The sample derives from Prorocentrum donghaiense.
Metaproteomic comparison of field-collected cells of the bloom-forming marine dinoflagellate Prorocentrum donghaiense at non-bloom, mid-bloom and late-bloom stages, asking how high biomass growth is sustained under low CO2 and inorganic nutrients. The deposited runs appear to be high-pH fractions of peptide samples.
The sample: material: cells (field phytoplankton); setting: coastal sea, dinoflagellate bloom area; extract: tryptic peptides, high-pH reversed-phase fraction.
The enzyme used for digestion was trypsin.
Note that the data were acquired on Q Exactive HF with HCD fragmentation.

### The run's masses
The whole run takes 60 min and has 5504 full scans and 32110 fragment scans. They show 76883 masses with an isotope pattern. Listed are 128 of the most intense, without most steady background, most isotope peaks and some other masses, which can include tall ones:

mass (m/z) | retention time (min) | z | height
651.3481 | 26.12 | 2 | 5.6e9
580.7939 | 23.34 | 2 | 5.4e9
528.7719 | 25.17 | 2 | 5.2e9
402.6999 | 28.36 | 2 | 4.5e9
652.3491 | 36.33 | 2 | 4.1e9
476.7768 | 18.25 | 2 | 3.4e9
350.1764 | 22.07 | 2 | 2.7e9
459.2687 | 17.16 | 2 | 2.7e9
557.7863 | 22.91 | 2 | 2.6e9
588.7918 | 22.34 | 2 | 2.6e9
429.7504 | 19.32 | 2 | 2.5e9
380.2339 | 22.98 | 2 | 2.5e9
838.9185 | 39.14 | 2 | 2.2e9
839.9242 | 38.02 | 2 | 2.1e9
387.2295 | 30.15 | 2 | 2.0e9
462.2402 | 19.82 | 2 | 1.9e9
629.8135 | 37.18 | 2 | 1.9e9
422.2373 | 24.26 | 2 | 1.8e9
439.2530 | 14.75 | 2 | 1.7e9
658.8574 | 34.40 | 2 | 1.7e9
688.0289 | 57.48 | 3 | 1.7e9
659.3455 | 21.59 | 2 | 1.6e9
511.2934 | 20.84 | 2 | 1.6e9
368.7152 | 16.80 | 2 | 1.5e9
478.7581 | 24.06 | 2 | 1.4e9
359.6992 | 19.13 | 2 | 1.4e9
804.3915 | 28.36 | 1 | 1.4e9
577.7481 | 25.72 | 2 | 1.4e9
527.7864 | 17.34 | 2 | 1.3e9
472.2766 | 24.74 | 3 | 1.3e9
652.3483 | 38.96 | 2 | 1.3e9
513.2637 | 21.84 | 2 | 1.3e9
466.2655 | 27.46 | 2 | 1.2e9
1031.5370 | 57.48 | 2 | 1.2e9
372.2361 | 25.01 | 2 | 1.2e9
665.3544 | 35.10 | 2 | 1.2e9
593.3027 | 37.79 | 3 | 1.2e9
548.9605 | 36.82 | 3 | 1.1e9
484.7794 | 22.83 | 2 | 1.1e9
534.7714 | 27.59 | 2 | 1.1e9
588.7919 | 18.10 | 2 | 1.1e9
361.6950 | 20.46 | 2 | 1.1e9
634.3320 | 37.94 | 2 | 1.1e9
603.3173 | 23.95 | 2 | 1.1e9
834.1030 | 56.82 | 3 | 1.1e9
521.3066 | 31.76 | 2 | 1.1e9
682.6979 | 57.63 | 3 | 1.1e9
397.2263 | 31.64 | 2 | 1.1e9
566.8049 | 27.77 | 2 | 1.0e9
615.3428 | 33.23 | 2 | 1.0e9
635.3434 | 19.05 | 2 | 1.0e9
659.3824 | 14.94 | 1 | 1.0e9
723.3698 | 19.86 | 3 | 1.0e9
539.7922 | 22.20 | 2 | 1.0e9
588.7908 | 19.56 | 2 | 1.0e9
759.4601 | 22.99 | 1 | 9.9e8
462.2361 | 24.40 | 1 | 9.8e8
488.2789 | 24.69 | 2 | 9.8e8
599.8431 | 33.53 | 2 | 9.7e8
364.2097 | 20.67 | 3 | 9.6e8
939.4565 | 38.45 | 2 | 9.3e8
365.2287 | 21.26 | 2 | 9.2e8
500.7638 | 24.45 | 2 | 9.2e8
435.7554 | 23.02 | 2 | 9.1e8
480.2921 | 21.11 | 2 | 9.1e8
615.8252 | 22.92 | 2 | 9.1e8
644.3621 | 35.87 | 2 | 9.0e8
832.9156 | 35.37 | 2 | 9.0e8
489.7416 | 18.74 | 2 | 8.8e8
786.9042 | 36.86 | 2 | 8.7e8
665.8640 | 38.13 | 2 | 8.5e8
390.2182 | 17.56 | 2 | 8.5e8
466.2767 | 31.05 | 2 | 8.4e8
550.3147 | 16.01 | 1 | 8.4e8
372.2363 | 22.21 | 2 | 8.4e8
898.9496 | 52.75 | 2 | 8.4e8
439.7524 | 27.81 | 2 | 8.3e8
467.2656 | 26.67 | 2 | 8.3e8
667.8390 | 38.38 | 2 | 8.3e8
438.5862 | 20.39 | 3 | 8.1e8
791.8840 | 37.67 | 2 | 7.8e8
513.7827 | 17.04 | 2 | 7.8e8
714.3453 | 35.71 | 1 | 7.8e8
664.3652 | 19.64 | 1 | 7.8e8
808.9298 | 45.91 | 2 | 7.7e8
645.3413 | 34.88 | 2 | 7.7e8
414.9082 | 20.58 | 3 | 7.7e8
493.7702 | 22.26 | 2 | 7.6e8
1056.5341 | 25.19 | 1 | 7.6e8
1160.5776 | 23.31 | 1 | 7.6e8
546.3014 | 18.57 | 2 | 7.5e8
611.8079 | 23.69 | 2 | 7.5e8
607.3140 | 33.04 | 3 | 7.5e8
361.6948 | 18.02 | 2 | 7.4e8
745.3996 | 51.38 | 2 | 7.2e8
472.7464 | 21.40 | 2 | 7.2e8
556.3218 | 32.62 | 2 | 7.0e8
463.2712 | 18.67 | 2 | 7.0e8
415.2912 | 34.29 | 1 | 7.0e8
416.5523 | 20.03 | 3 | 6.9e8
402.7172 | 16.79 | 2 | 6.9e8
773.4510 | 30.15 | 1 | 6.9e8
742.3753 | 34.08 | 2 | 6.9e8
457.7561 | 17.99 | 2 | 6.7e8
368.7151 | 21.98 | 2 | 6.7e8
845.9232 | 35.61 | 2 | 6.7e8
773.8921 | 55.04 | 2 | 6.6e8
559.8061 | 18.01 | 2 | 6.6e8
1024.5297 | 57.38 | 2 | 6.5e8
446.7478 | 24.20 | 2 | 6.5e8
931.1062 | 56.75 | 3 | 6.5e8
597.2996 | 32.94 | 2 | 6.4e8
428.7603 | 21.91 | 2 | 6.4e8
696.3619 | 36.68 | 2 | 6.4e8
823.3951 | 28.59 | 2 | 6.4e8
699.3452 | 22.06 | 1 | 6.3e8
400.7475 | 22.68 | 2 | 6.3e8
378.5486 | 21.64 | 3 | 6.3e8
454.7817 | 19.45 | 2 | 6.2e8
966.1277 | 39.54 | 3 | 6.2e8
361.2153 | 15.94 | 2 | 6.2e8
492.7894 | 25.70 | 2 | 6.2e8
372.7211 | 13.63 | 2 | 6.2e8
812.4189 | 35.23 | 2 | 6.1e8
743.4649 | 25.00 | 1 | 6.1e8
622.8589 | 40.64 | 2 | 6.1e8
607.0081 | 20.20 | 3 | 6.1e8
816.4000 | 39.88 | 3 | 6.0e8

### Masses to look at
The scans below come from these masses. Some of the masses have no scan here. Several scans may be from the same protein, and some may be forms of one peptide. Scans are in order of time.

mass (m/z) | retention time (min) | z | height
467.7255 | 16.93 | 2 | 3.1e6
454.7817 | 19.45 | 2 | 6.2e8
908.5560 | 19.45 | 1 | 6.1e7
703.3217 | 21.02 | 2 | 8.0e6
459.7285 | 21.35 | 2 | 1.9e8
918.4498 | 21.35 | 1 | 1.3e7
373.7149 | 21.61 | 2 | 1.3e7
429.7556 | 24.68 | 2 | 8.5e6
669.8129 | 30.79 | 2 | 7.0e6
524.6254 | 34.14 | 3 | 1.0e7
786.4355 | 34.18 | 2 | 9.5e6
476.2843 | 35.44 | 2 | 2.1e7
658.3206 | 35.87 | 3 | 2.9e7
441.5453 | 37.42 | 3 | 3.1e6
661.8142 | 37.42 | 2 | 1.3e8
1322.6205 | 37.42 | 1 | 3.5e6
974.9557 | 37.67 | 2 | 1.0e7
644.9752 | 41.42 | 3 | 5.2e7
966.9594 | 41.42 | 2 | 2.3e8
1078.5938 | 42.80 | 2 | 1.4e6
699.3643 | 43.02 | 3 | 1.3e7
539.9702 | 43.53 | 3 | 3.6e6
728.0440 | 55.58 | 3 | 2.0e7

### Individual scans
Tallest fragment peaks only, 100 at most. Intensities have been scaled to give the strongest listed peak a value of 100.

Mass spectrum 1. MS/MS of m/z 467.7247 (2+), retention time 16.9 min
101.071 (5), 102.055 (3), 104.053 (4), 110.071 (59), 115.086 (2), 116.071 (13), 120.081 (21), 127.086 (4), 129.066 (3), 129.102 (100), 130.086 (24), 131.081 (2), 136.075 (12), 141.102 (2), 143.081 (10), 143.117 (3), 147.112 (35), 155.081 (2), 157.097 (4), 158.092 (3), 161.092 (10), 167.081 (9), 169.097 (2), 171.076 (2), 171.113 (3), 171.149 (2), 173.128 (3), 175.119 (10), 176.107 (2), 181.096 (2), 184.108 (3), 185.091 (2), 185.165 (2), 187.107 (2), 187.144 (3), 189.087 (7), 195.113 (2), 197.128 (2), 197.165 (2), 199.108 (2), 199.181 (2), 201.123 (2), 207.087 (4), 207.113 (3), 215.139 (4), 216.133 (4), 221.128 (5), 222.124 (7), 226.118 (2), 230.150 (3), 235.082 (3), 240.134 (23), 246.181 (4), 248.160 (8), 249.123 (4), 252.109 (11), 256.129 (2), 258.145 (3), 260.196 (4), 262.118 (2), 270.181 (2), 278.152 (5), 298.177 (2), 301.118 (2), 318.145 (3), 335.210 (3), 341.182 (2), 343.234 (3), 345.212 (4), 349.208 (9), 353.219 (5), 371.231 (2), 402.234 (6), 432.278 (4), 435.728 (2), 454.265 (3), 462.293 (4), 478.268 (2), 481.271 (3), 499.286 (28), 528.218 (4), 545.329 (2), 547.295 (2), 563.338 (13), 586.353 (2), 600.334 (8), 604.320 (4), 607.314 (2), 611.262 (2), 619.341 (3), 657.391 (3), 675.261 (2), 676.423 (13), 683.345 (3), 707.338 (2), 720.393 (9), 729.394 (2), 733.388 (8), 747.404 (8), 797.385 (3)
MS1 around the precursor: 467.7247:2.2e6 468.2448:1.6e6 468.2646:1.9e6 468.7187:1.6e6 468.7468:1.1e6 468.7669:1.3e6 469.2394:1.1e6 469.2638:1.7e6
Ions assigned: 147.112: y1 +K; 260.196: y2 +L; 683.345: y5 +FEM[+15.9949]; 797.385: y6 +N; 252.109: b2 +HN; 528.218: b4 +FE; 675.261: b5 +M[+15.9949]; 129.102: y1-H2O; 130.086: y1-NH3; 343.234: y3-CH4SO; 619.341: y5-CH4SO; 733.388: y6-CH4SO; 235.082: b2-NH3; 435.728: prec-CH4SO 2+; 102.055: imm E; 104.053: imm M; 110.071: imm H; 120.081: imm F
Suggested sequence: HNFEM[+15.9949]LK 50%; alternatively HNYEMLK 45%
The fragments do not clearly separate these candidates.
Source protein: Reverse transcriptase Ty1/copia-type domain-containing protein (PCOR1329_LOCUS67118, A0ABN9WKJ1, Prorocentrum cordatum), if the peptide is right

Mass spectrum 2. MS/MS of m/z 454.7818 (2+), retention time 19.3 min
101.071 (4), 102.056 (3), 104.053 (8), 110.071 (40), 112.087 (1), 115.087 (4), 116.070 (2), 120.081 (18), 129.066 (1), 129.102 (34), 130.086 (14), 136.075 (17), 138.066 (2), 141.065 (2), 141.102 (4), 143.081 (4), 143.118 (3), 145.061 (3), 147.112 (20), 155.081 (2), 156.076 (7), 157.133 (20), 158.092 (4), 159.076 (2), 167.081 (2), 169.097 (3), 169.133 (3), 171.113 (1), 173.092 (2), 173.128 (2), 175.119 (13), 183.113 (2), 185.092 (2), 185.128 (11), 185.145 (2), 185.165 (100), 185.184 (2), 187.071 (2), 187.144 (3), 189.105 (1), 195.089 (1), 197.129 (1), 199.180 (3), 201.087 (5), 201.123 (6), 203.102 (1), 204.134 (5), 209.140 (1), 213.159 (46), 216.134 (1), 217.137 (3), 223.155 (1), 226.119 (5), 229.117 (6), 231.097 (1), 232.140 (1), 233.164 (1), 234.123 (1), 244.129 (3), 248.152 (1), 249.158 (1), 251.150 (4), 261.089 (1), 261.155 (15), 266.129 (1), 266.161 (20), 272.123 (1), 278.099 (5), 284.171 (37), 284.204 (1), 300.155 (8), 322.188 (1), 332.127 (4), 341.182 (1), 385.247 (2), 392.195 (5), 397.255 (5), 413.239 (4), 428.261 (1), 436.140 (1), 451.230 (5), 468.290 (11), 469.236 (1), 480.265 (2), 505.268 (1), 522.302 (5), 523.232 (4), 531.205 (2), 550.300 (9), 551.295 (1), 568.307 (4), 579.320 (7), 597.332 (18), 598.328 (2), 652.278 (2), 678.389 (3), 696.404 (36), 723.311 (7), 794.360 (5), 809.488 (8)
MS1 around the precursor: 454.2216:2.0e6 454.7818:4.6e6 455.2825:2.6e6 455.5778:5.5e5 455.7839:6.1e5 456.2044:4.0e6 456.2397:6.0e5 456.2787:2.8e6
Ions assigned: 147.112: y1 +K; 284.171: y2 +H; 397.255: y3 +I; 468.290: y4 +A; 597.332: y5 +E; 696.404: y6 +V; 809.488: y7 +L; 213.159: b2 +VL; 129.102: y1-H2O; 130.086: y1-NH3; 266.161: y2-H2O; 579.320: y5-H2O; 678.389: y6-H2O; 185.165: a2; 157.133: int. AI-CO; 173.092: int. EA-CO; 185.128: int. AI; 201.087: int. EA; 201.123: int. VE-CO; 223.155: int. IH-CO; 229.117: int. VE; 251.150: int. IH; 300.155: int. VEA; 322.188: int. AIH; 413.239: int. LVEA; 451.230: int. EAIH; 102.056: imm E; 110.071: imm H
Suggested sequence: VLVEAIHK 99%
Source protein: Ribosomal protein L19 (PCOR1329_LOCUS19015, A0ABN9WTP6, Prorocentrum cordatum)

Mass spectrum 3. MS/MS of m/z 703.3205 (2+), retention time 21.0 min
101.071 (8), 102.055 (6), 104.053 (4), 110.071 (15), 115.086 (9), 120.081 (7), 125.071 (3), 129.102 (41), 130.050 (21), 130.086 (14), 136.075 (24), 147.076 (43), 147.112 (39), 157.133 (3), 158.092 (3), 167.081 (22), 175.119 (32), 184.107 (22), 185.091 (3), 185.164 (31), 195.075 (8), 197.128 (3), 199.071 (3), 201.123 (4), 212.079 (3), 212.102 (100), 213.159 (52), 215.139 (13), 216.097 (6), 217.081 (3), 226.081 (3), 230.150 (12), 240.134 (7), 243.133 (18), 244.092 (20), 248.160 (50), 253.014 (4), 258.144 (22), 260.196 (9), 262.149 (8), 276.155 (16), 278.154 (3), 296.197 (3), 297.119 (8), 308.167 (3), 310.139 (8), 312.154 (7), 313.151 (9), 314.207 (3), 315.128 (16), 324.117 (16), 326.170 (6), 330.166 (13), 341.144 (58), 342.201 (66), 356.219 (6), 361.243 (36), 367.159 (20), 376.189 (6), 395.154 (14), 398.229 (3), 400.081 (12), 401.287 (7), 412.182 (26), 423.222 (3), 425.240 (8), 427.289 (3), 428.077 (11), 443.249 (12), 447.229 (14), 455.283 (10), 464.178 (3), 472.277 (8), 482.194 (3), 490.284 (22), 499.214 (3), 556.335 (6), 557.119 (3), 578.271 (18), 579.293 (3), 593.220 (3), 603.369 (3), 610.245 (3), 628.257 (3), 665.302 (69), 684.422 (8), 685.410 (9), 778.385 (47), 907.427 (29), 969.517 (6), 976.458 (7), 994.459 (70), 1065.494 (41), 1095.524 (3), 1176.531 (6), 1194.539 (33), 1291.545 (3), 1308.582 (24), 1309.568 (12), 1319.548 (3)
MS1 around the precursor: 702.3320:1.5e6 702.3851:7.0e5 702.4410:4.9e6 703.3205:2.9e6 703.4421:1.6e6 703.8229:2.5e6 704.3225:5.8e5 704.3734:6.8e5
Ions assigned: 175.119: y1 +R; 262.149: y2 +S; 376.189: y3 +N; 447.229: y4 +A; 578.271: y5 +M; 665.302: y6 +S; 778.385: y7 +I; 907.427: y8 +E; 994.459: y9 +S; 1065.494: y10 +A; 1194.539: y11 +E; 1308.582: y12 +N; 212.102: b2 +PN; 341.144: b3 +E; 412.182: b4 +A; 499.214: b5 +S; 628.257: b6 +E; 158.092: y1-NH3; 976.458: y9-H2O; 1176.531: y11-H2O; 1291.545: y12-NH3; 195.075: b2-NH3; 324.117: b3-NH3; 395.154: b4-NH3; 610.245: b6-H2O; 184.107: a2; 313.151: a3; 199.071: int. SE-H2O; 201.123: int. IS; 215.139: int. EI-CO; 216.097: int. NE-CO; 217.081: int. SE; 226.081: int. NE-H2O; 243.133: int. EI; 244.092: int. NE; 297.119: int. NEA-H2O; 312.154: int. SEI-H2O; 315.128: int. NEA; 330.166: int. SEI; 102.055: imm E; 104.053: imm M
Suggested sequence: PNEASEISMANSR 99%
Source protein: Ribosomal protein L19 (PCOR1329_LOCUS19015, A0ABN9WTP6, Prorocentrum cordatum)

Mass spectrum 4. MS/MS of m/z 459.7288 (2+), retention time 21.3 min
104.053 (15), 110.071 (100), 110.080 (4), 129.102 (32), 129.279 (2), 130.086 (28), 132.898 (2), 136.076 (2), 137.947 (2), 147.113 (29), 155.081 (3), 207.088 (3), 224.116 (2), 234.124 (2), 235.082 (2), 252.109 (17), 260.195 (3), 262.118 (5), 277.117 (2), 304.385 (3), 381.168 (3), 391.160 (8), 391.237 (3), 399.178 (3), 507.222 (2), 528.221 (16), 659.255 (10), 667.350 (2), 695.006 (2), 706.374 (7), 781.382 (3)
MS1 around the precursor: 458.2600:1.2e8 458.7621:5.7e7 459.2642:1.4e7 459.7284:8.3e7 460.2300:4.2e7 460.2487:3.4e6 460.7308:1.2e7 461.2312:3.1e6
Ions assigned: 147.113: y1 +K; 260.195: y2 +L; 391.237: y3 +M; 667.350: y5 +FE; 781.382: y6 +N; 252.109: b2 +HN; 399.178: b3 +F; 528.221: b4 +E; 659.255: b5 +M; 129.102: y1-H2O; 130.086: y1-NH3; 235.082: b2-NH3; 381.168: b3-H2O; 224.116: a2; 234.124: int. NF-CO; 262.118: int. NF; 277.117: int. FE; 391.160: int. NFE; 104.053: imm M; 110.071: imm H
Suggested sequence: HNFEMLK 99%
Source protein: Reverse transcriptase Ty1/copia-type domain-containing protein (PCOR1329_LOCUS67118, A0ABN9WKJ1, Prorocentrum cordatum)

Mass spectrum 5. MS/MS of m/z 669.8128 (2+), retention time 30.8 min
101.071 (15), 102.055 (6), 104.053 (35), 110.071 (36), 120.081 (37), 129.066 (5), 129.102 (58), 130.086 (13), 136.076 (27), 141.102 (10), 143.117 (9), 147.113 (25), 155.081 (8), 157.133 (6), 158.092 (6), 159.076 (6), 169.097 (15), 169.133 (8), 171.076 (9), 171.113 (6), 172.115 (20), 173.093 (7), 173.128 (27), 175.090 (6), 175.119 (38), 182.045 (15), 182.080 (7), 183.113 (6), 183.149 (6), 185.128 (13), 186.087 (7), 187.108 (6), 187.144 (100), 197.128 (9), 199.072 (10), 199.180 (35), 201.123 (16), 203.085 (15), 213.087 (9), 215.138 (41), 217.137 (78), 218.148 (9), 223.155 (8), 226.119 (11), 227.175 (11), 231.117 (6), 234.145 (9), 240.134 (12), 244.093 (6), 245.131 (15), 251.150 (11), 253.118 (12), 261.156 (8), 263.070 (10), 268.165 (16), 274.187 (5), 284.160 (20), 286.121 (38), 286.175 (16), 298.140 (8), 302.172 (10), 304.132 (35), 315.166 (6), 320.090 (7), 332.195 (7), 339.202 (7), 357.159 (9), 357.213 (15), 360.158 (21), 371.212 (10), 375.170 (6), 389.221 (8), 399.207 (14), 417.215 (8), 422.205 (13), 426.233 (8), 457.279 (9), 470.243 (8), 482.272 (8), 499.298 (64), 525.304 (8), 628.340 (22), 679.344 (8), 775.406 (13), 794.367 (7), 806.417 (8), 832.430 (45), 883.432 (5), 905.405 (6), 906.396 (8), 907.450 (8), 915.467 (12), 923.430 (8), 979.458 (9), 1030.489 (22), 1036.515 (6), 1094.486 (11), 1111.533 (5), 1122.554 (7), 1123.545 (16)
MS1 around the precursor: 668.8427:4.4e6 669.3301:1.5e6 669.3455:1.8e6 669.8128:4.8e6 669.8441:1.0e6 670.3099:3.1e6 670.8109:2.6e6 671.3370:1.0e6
Ions assigned: 175.119: y1 +R; 274.187: y2 +V; 499.298: y4 +PQ; 628.340: y5 +E; 775.406: y6 +F; 832.430: y7 +G; 979.458: y8 +M[+15.9949]; 1094.486: y9 +D; 245.131: b2 +ML; 360.158: b3 +D; 158.092: y1-NH3; 482.272: y4-NH3; 915.467: y8-CH4SO; 1030.489: y9-CH4SO; 217.137: a2; 320.090: int. DM[+15.9949]G; 101.071: imm Q; 102.055: imm E; 104.053: imm M; 120.081: imm F
Suggested sequence: MLDM[+15.9949]GFEPQVR 99%
Source protein: RNA helicase (PCOR1329_LOCUS23537, A0ABN9RTA6, Prorocentrum cordatum)

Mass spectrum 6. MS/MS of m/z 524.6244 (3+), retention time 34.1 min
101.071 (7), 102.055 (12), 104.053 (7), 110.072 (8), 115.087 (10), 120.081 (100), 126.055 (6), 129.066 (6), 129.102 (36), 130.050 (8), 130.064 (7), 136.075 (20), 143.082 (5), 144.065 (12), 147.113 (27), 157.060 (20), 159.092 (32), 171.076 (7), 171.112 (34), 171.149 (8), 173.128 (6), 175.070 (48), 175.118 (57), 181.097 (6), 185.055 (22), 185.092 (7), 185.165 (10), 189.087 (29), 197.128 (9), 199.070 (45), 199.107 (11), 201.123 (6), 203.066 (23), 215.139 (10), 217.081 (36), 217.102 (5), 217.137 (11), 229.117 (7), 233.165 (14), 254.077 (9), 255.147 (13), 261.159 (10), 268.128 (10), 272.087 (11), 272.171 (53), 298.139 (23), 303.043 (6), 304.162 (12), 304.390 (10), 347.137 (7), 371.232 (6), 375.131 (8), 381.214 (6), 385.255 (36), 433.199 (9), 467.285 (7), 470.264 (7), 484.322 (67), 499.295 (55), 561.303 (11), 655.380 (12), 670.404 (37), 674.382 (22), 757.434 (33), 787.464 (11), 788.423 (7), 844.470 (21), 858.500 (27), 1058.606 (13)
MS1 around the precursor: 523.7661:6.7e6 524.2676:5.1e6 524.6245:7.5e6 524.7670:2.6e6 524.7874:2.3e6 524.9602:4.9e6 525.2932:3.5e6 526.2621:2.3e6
Ions assigned: 175.118: y1 +R; 304.162: y2 +E; 433.199: y3 +E; 217.102: y3 2+; 561.303: y4 +K; 674.382: y5 +L; 787.464: y6 +L; 858.500: y7 +A; 1058.606: y9 +SL; 203.066: b2 +DS; 185.055: b2-H2O; 298.139: b3-H2O; 175.070: a2; 102.055: imm E
Suggested sequence: DSIPTSLALLKEER 99%
Source protein: Uncharacterized protein (PCOR1329_LOCUS66701, A0ABN9WF15, Prorocentrum cordatum)

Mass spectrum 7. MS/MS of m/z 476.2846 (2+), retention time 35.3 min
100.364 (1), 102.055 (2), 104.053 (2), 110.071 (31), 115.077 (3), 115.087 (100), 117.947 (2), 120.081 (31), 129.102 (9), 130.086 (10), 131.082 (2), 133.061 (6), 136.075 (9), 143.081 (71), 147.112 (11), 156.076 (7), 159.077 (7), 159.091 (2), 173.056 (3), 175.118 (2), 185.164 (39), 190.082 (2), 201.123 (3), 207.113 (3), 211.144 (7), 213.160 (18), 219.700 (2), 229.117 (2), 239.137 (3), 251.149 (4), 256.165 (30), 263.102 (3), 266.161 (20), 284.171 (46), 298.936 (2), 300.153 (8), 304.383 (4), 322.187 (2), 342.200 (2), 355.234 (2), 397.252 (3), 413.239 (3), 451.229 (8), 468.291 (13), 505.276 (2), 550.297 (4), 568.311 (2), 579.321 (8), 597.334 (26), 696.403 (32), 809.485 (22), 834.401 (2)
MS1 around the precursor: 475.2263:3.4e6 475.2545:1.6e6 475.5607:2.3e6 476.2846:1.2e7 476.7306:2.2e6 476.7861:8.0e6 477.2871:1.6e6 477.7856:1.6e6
Relative to scan 2, the neutral mass is about 43.01 Da heavier. The peaks in common include that scan's y1, y2, y3, y4, y5, y6 and y7. Shifted by that mass: scan 2's b2 to 256.165.
Ions assigned: 147.112: y1 +K; 284.171: y2 +H; 397.252: y3 +I; 468.291: y4 +A; 597.334: y5 +E; 696.403: y6 +V; 809.485: y7 +L; 143.081: b1 +[+43.0058]-V; 256.165: b2 +L; 355.234: b3 +V; 129.102: y1-H2O; 130.086: y1-NH3; 266.161: y2-H2O; 579.321: y5-H2O; 115.087: a1; 185.164: int. LV-CO; 201.123: int. VE-CO; 213.160: int. LV; 229.117: int. VE; 251.149: int. IH; 300.153: int. VEA; 322.187: int. AIH; 342.200: int. LVE; 413.239: int. LVEA; 451.229: int. EAIH; 102.055: imm E; 110.071: imm H
Suggested sequence: [+43.0058]-VLVEAIHK 90%
Source protein: Ribosomal protein L19 (PCOR1329_LOCUS19015, A0ABN9WTP6, Prorocentrum cordatum)

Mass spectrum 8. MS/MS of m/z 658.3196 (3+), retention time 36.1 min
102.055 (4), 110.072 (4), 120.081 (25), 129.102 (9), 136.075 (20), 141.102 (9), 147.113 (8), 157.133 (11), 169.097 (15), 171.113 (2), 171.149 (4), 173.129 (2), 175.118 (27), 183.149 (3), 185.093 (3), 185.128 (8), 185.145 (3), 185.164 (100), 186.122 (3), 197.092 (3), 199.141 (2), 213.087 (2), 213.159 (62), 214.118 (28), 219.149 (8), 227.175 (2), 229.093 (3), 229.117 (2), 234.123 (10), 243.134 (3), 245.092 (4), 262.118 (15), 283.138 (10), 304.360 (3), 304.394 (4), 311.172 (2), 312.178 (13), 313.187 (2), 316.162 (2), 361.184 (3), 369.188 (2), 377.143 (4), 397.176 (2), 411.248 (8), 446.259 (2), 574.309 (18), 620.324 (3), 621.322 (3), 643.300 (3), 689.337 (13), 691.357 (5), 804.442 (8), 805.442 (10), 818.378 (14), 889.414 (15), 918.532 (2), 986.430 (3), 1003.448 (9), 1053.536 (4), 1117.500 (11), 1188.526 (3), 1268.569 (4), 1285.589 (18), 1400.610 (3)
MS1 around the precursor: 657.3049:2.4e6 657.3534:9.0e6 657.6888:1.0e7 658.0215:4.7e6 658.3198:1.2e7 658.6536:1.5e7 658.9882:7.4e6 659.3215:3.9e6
Ions assigned: 175.118: y1 +R; 312.178: y2 +H; 411.248: y3 +V; 574.309: y4 +Y; 689.337: y5 +D; 818.378: y6 +E; 889.414: y7 +A; 1003.448: y8 +N; 1117.500: y9 +N; 1188.526: y10 +A; 1285.589: y11 +P; 643.300: y11 2+; 1400.610: y12 +D; 213.159: b2 +LV; 986.430: y8-NH3; 1268.569: y11-NH3; 185.164: a2; 141.102: int. PA-CO; 169.097: int. PA; 185.093: int. DP-CO; 186.122: int. VN-CO; 213.087: int. DP; 214.118: int. VN; 229.093: int. NN; 234.123: int. NF-CO; 262.118: int. NF; 283.138: int. PAN; 313.187: int. VVN; 361.184: int. VNF; 377.143: int. NFD; 102.055: imm E; 110.072: imm H; 120.081: imm F; 136.075: imm Y
Suggested sequence: LVVNFDPANNAEDYVHR 99%
Source protein: RNA helicase (PCOR1329_LOCUS23537, A0ABN9RTA6, Prorocentrum cordatum)

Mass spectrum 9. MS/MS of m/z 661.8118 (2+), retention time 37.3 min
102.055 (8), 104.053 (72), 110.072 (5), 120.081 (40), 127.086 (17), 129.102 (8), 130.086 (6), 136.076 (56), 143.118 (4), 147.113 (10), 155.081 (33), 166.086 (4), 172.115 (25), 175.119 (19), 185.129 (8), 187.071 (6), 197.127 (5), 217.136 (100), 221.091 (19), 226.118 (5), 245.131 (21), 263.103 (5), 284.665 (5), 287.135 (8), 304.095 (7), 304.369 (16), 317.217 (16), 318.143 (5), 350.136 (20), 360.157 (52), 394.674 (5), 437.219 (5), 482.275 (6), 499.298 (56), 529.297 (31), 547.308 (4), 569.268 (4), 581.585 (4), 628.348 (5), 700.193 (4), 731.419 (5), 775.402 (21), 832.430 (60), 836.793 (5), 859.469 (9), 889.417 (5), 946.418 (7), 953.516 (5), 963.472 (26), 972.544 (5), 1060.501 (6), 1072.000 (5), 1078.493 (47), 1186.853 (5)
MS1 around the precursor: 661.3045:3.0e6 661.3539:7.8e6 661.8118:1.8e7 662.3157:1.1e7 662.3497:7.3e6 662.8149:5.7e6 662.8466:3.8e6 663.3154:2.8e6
Compared with scan 5, this peptide measures about 16.00 Da lighter. The peaks in common include that scan's b2, b3, y1, y4, y6 and y7. Moved by the same mass: scan 5's y8 to 963.472, y9 to 1078.493.
Ions assigned: 175.119: y1 +R; 499.298: y4 +PQV; 775.402: y6 +FE; 832.430: y7 +G; 963.472: y8 +M; 1078.493: y9 +D; 245.131: b2 +ML; 360.157: b3 +D; 482.275: y4-NH3; 217.136: a2; 226.118: int. PQ; 304.095: int. DMG; 102.055: imm E; 104.053: imm M; 120.081: imm F
Suggested sequence: MLDMGFEPQVR 99%
Source protein: RNA helicase (PCOR1329_LOCUS23537, A0ABN9RTA6, Prorocentrum cordatum)

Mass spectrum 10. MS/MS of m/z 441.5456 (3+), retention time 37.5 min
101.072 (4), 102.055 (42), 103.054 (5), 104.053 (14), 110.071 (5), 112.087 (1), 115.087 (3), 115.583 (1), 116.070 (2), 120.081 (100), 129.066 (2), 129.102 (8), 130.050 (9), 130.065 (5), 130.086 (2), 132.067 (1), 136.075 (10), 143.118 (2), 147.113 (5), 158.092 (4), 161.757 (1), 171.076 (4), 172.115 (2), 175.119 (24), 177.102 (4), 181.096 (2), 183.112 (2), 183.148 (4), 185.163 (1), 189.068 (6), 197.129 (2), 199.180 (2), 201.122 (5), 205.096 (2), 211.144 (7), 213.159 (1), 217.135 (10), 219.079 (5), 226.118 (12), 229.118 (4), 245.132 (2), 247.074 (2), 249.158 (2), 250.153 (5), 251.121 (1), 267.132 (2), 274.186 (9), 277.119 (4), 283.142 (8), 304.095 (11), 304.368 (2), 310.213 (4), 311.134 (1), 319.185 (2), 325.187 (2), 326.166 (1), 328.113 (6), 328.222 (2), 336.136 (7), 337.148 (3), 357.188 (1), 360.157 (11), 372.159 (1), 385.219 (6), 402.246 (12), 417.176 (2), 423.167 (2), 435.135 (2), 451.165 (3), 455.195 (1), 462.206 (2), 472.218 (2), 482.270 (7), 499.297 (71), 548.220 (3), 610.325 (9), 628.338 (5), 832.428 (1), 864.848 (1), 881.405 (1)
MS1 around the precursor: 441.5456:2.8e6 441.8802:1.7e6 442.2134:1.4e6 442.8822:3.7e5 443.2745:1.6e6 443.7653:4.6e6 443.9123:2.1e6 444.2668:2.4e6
The same neutral mass as scan 9, at another charge and at about the same time. The peaks in common include scan 9's b2, b3, y1, y4 and y7.
Ions assigned: 175.119: y1 +R; 274.186: y2 +V; 402.246: y3 +Q; 499.297: y4 +P; 250.153: y4 2+; 628.338: y5 +E; 832.428: y7 +GF; 245.132: b2 +ML; 360.157: b3 +D; 548.220: b5 +MG; 158.092: y1-NH3; 385.219: y3-NH3; 482.270: y4-NH3; 610.325: y5-H2O; 217.135: a2; 177.102: int. GF-CO; 189.068: int. MG; 201.122: int. LD-CO; 205.096: int. GF; 219.079: int. DM-CO; 226.118: int. PQ; 229.118: int. LD; 247.074: int. DM; 277.119: int. FE; 304.095: int. DMG; 325.187: int. PQV; 336.136: int. MGF; 417.176: int. LDMG; 451.165: int. DMGF; 101.072: imm Q; 102.055: imm E; 104.053: imm M; 112.087: imm R-NH3; 120.081: imm F
Suggested sequence: MLDMGFEPQVR 99%
Source protein: RNA helicase (PCOR1329_LOCUS23537, A0ABN9RTA6, Prorocentrum cordatum)

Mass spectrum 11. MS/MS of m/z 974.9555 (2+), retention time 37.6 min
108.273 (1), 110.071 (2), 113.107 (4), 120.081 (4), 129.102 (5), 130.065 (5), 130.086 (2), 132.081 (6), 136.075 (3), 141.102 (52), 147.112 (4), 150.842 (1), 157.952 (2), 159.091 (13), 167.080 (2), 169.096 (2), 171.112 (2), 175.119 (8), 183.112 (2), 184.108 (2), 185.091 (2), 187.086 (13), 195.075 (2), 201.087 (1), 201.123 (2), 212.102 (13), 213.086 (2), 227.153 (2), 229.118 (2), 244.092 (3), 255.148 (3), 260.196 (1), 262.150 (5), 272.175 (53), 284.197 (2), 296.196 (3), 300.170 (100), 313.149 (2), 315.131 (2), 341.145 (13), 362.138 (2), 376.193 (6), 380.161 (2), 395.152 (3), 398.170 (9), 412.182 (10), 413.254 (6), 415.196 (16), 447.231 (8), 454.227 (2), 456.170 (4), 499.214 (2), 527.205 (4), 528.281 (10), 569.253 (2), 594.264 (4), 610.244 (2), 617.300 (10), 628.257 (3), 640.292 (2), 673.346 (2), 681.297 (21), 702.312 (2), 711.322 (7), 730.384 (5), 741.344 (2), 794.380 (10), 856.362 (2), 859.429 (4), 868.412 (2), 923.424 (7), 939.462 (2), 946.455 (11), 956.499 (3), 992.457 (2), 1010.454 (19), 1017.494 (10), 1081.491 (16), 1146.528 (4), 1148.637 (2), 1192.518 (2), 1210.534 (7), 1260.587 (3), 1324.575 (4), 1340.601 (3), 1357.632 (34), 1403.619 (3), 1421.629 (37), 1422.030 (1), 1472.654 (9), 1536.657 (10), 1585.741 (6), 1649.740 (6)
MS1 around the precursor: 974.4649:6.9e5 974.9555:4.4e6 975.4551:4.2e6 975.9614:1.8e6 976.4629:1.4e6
Compared with scan 3, the neutral mass is about 543.27 Da heavier. Shared peaks include that scan's y1, y2, y3 and y4.
Ions assigned: 175.119: y1 +R; 262.150: y2 +S; 376.193: y3 +N; 447.231: y4 +A; 594.264: y5 +M[+15.9949]; 681.297: y6 +S; 794.380: y7 +I; 923.424: y8 +E; 1010.454: y9 +S; 1081.491: y10 +A; 1210.534: y11 +E; 1324.575: y12 +N; 1421.629: y13 +P; 711.322: y13 2+; 1536.657: y14 +D; 1649.740: y15 +L; 300.170: b2 +IW; 413.254: b3 +L; 528.281: b4 +D; 868.412: b7 +PNE; 939.462: b8 +A; 617.300: y6-CH4SO; 730.384: y7-CH4SO; 859.429: y8-CH4SO; 946.455: y9-CH4SO; 1017.494: y10-CH4SO; 1192.518: y11-H2O; 1260.587: y12-CH4SO; 1357.632: y13-CH4SO; 1403.619: y13-H2O; 702.312: y13-H2O 2+; 1472.654: y14-CH4SO; 1585.741: y15-CH4SO; 272.175: a2; 183.112: int. IS-H2O; 184.108: int. PN-CO; 185.091: int. DP-CO; 201.087: int. EA; 201.123: int. IS; 212.102: int. PN; 213.086: int. DP; 229.118: int. LD; 244.092: int. NE; 315.131: int. NEA; 341.145: int. PNE; 412.182: int. PNEA; 415.196: int. WLD; 456.170: int. DPNE; 499.214: int. PNEAS; 628.257: int. PNEASE; 159.091: imm W
Suggested sequence: IWLDPNEASEISM[+15.9949]ANSR 99%
Source protein: Ribosomal protein L19 (PCOR1329_LOCUS19015, A0ABN9WTP6, Prorocentrum cordatum)

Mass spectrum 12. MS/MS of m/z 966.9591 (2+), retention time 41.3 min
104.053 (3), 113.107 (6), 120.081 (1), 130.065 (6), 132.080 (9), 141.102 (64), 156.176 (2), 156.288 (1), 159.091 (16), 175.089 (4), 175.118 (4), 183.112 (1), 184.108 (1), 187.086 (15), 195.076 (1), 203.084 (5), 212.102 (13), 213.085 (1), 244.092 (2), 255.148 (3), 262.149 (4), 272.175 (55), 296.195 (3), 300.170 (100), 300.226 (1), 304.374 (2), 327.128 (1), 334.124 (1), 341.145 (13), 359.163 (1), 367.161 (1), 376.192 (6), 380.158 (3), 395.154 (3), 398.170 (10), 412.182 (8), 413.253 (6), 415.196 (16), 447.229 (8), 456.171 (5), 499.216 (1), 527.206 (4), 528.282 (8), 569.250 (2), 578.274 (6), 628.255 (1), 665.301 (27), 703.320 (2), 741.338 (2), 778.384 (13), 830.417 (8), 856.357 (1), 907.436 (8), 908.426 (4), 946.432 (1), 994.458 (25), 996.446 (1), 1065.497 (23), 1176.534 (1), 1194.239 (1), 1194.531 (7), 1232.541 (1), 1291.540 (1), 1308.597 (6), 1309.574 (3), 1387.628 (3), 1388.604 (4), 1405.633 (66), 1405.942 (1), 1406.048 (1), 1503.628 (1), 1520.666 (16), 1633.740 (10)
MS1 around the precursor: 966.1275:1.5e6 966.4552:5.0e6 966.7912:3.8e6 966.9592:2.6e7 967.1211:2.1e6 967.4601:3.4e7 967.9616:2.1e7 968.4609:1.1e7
Compared with scan 11, the neutral mass is about 15.99 Da lighter. The peaks in common include that scan's b2, b3, b4, y1, y2, y3 and y4. Shifted by that mass: that scan's y5 to 578.274, y6 to 665.301, y7 to 778.384, y9 to 994.458, y10 to 1065.497.
Ions assigned: 175.118: y1 +R; 262.149: y2 +S; 376.192: y3 +N; 447.229: y4 +A; 578.274: y5 +M; 665.301: y6 +S; 778.384: y7 +I; 994.458: y9 +SE; 1065.497: y10 +A; 1194.531: y11 +E; 1405.633: y13 +PN; 703.320: y13 2+; 1520.666: y14 +D; 1633.740: y15 +L; 300.170: b2 +IW; 413.253: b3 +L; 528.282: b4 +D; 359.163: y3-NH3; 1176.534: y11-H2O; 1387.628: y13-H2O; 1388.604: y13-NH3; 1503.628: y14-NH3; 272.175: a2; 175.089: int. MA-CO; 184.108: int. PN-CO; 203.084: int. MA; 212.102: int. PN; 213.085: int. DP; 244.092: int. NE; 327.128: int. DPN; 341.145: int. PNE; 412.182: int. PNEA; 415.196: int. WLD; 456.171: int. DPNE; 499.216: int. PNEAS; 628.255: int. PNEASE; 104.053: imm M; 159.091: imm W
Suggested sequence: IWLDPNEASEISMANSR 99%
Source protein: Ribosomal protein L19 (PCOR1329_LOCUS19015, A0ABN9WTP6, Prorocentrum cordatum)

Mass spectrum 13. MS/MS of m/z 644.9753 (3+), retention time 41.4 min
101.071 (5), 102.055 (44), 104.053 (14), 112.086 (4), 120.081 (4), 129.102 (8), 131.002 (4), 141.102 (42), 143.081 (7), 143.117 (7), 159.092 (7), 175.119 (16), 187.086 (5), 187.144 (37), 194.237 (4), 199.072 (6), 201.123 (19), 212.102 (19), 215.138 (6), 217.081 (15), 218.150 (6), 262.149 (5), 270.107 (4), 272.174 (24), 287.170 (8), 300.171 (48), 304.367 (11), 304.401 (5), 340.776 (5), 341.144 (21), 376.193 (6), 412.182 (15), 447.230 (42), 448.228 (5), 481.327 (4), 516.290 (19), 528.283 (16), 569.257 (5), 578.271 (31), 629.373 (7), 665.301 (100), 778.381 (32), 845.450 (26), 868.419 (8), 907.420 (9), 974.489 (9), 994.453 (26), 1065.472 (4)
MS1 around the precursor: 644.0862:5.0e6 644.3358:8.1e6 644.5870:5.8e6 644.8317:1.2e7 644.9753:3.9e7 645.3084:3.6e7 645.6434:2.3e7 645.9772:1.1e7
The same neutral mass as scan 12, in a different charge state and at about the same time. Recurring here: scan 12's y1, y2, y3, y4, y5, y6, y7 and y9.
Ions assigned: 175.119: y1 +R; 262.149: y2 +S; 376.193: y3 +N; 447.230: y4 +A; 578.271: y5 +M; 665.301: y6 +S; 778.381: y7 +I; 907.420: y8 +E; 994.453: y9 +S; 300.171: b2 +IW; 528.283: b4 +LD; 868.419: b7 +PNE; 272.174: a2; 199.072: int. SE-H2O; 201.123: int. IS; 212.102: int. PN; 217.081: int. SE; 341.144: int. PNE; 412.182: int. PNEA; 102.055: imm E; 104.053: imm M; 112.086: imm R-NH3; 159.092: imm W
Suggested sequence: IWLDPNEASEISMANSR 99%
Source protein: Ribosomal protein L19 (PCOR1329_LOCUS19015, A0ABN9WTP6, Prorocentrum cordatum)

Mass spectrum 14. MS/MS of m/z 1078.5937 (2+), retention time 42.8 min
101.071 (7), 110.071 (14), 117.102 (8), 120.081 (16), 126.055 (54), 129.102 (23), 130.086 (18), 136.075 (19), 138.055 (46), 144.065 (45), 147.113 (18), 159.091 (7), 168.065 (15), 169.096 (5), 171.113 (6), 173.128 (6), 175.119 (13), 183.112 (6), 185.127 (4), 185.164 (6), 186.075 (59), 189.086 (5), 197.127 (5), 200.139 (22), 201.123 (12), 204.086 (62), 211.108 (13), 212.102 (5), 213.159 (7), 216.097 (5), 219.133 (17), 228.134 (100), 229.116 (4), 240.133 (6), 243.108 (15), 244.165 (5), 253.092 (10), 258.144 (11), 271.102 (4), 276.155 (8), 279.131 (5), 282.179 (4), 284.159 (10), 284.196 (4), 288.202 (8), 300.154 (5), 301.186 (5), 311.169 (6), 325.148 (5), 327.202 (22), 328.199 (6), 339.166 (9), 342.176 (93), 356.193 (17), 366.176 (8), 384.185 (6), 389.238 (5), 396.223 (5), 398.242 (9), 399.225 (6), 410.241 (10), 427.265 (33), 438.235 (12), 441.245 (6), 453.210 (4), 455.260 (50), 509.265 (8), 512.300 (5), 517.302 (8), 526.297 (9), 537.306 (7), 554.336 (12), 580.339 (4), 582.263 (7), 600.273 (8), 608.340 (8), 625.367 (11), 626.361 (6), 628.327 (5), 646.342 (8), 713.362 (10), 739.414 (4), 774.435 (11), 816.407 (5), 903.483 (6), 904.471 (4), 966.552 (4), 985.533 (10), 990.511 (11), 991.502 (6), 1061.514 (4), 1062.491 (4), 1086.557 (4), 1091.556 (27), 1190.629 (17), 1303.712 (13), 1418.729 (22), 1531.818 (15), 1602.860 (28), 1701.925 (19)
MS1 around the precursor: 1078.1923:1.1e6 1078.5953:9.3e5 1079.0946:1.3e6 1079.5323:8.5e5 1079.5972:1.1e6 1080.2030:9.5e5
Ions assigned: none made
Suggested sequence: unknown

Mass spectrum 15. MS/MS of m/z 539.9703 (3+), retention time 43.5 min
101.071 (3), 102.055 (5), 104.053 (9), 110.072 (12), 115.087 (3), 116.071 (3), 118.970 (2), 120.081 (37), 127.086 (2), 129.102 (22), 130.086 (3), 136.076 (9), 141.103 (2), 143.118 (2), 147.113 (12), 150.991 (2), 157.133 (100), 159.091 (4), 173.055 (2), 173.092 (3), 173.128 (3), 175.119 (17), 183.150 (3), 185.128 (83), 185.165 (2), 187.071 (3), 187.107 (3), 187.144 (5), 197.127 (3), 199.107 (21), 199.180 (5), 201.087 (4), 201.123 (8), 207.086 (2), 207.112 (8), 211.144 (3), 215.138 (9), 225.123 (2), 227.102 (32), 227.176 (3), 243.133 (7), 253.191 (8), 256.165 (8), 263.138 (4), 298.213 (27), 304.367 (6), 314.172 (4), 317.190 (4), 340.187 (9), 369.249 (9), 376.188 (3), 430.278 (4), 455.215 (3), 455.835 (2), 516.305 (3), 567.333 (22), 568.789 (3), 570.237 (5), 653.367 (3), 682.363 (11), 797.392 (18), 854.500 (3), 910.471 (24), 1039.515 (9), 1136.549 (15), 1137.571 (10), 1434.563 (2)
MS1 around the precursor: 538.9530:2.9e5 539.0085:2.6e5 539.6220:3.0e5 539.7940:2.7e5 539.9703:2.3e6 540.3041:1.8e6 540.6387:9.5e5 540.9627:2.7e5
Ions assigned: 175.119: y1 +R; 317.190: y3 +AA; 430.278: y4 +L; 567.333: y5 +H; 682.363: y6 +D; 797.392: y7 +D; 910.471: y8 +L; 1039.515: y9 +E; 568.789: y10 2+ +P; 185.128: b2 +AL; 298.213: b3 +L; 369.249: b4 +A; 157.133: a2; 183.150: int. LP-CO; 199.107: int. PE-CO; 199.180: int. LL-CO; 211.144: int. LP; 215.138: int. EL-CO; 225.123: int. EL-H2O; 227.102: int. PE; 227.176: int. LL; 243.133: int. EL; 256.165: int. LAA; 340.187: int. LPE; 455.215: int. PELD; 570.237: int. PELDD; 102.055: imm E; 110.072: imm H
Suggested sequence: ALLALPELDDHLAAR 99%
Source protein: Uncharacterized protein (PCOR1329_LOCUS16862, A0ABN9R633, Prorocentrum cordatum)

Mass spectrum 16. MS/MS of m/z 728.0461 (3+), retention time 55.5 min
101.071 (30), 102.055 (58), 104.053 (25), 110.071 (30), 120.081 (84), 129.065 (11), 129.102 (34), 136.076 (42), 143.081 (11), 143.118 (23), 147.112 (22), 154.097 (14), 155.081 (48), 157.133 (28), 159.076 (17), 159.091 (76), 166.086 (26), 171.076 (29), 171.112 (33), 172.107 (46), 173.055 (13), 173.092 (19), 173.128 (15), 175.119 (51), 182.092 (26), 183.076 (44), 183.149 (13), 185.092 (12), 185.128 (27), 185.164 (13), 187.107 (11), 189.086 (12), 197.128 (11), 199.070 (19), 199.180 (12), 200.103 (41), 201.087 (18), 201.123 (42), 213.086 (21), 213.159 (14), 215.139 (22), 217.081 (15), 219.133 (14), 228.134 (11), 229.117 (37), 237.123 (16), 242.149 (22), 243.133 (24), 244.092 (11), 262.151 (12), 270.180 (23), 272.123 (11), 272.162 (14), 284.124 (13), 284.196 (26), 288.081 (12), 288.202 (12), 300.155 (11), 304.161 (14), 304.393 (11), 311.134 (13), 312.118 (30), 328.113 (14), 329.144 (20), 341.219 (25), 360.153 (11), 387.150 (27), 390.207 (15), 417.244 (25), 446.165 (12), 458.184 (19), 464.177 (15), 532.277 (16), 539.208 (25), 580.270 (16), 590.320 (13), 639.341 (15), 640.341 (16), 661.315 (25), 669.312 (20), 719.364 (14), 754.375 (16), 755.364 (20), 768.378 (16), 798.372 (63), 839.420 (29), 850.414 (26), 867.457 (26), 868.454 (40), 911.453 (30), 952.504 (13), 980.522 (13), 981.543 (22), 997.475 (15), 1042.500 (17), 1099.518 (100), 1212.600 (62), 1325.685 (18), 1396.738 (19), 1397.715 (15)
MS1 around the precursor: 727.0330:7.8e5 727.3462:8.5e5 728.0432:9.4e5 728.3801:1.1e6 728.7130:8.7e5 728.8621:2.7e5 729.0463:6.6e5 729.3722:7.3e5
Ions assigned: 175.119: y1 +R; 304.161: y2 +E; 417.244: y3 +I; 532.277: y4 +D; 661.315: y5 +E; 798.372: y6 +H; 911.453: y7 +I; 1042.500: y8 +M; 1099.518: y9 +G; 1212.600: y10 +L; 1325.685: y11 +I; 1396.738: y12 +A; 200.103: b2 +QA; 329.144: b3 +E; 182.092: b2-H2O; 183.076: b2-NH3; 311.134: b3-H2O; 312.118: b3-NH3; 669.312: b7-H2O; 768.378: b8-H2O; 839.420: b9-H2O; 952.504: b10-H2O; 101.071: a1; 172.107: a2; 270.180: int. GLV; 272.162: int. TGL; 284.196: int. LVA; 341.219: int. GLVA; 102.055: imm E; 104.053: imm M; 110.071: imm H
Suggested sequence: QAESTGLVAILGMIHEDIER 99%
Source protein: Uncharacterized protein (PCOR1329_LOCUS31113, A0ABN9SNH8, Prorocentrum cordatum)

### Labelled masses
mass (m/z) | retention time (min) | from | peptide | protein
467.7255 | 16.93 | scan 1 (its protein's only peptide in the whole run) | HNFEM[+15.9949]LK (uncertain) | Reverse transcriptase Ty1/copia-type domain-containing protein (A0ABN9WKJ1), if the peptide is right (rests on one peptide)
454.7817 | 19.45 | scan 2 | VLVEAIHK | Ribosomal protein L19 (A0ABN9WTP6)
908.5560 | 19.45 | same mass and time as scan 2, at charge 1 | VLVEAIHK | Ribosomal protein L19 (A0ABN9WTP6)
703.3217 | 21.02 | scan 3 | PNEASEISMANSR | Ribosomal protein L19 (A0ABN9WTP6)
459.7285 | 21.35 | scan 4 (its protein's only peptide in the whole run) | HNFEMLK | Reverse transcriptase Ty1/copia-type domain-containing protein (A0ABN9WKJ1) (rests on one peptide)
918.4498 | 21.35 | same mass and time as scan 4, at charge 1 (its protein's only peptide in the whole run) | HNFEMLK | Reverse transcriptase Ty1/copia-type domain-containing protein (A0ABN9WKJ1) (rests on one peptide)
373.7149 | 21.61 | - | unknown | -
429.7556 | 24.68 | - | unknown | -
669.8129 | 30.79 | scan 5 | MLDM[+15.9949]GFEPQVR | RNA helicase (A0ABN9RTA6)
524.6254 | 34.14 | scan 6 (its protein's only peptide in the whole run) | DSIPTSLALLKEER | Uncharacterized protein (A0ABN9WF15) (rests on one peptide)
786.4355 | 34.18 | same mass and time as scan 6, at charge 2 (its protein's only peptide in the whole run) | DSIPTSLALLKEER | Uncharacterized protein (A0ABN9WF15) (rests on one peptide)
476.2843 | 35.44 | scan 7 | [+43.0058]-VLVEAIHK | Ribosomal protein L19 (A0ABN9WTP6)
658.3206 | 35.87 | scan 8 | LVVNFDPANNAEDYVHR | RNA helicase (A0ABN9RTA6)
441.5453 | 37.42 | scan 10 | MLDMGFEPQVR | RNA helicase (A0ABN9RTA6)
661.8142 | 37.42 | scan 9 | MLDMGFEPQVR | RNA helicase (A0ABN9RTA6)
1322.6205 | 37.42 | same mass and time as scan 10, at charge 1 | MLDMGFEPQVR | RNA helicase (A0ABN9RTA6)
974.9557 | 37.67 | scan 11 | IWLDPNEASEISM[+15.9949]ANSR | Ribosomal protein L19 (A0ABN9WTP6)
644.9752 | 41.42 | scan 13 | IWLDPNEASEISMANSR | Ribosomal protein L19 (A0ABN9WTP6)
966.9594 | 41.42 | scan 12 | IWLDPNEASEISMANSR | Ribosomal protein L19 (A0ABN9WTP6)
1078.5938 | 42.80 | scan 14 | unknown | -
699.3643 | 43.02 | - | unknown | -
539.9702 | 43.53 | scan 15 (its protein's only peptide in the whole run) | ALLALPELDDHLAAR | Uncharacterized protein (A0ABN9R633) (rests on one peptide)
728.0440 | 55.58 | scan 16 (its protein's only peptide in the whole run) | QAESTGLVAILGMIHEDIER | Uncharacterized protein (A0ABN9SNH8) (rests on one peptide)

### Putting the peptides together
- Scans 2, 3, 7, 11, 12 and 13: 3 peptides of Ribosomal protein L19 (PCOR1329_LOCUS19015, A0ABN9WTP6, Prorocentrum cordatum). These scans cover residues 21-37 and 136-143 of its 186 residues.
- Scans 5, 8, 9 and 10: 2 peptides of RNA helicase (PCOR1329_LOCUS23537, A0ABN9RTA6, Prorocentrum cordatum). These scans cover residues 272-282 and 429-445 of its 587 residues.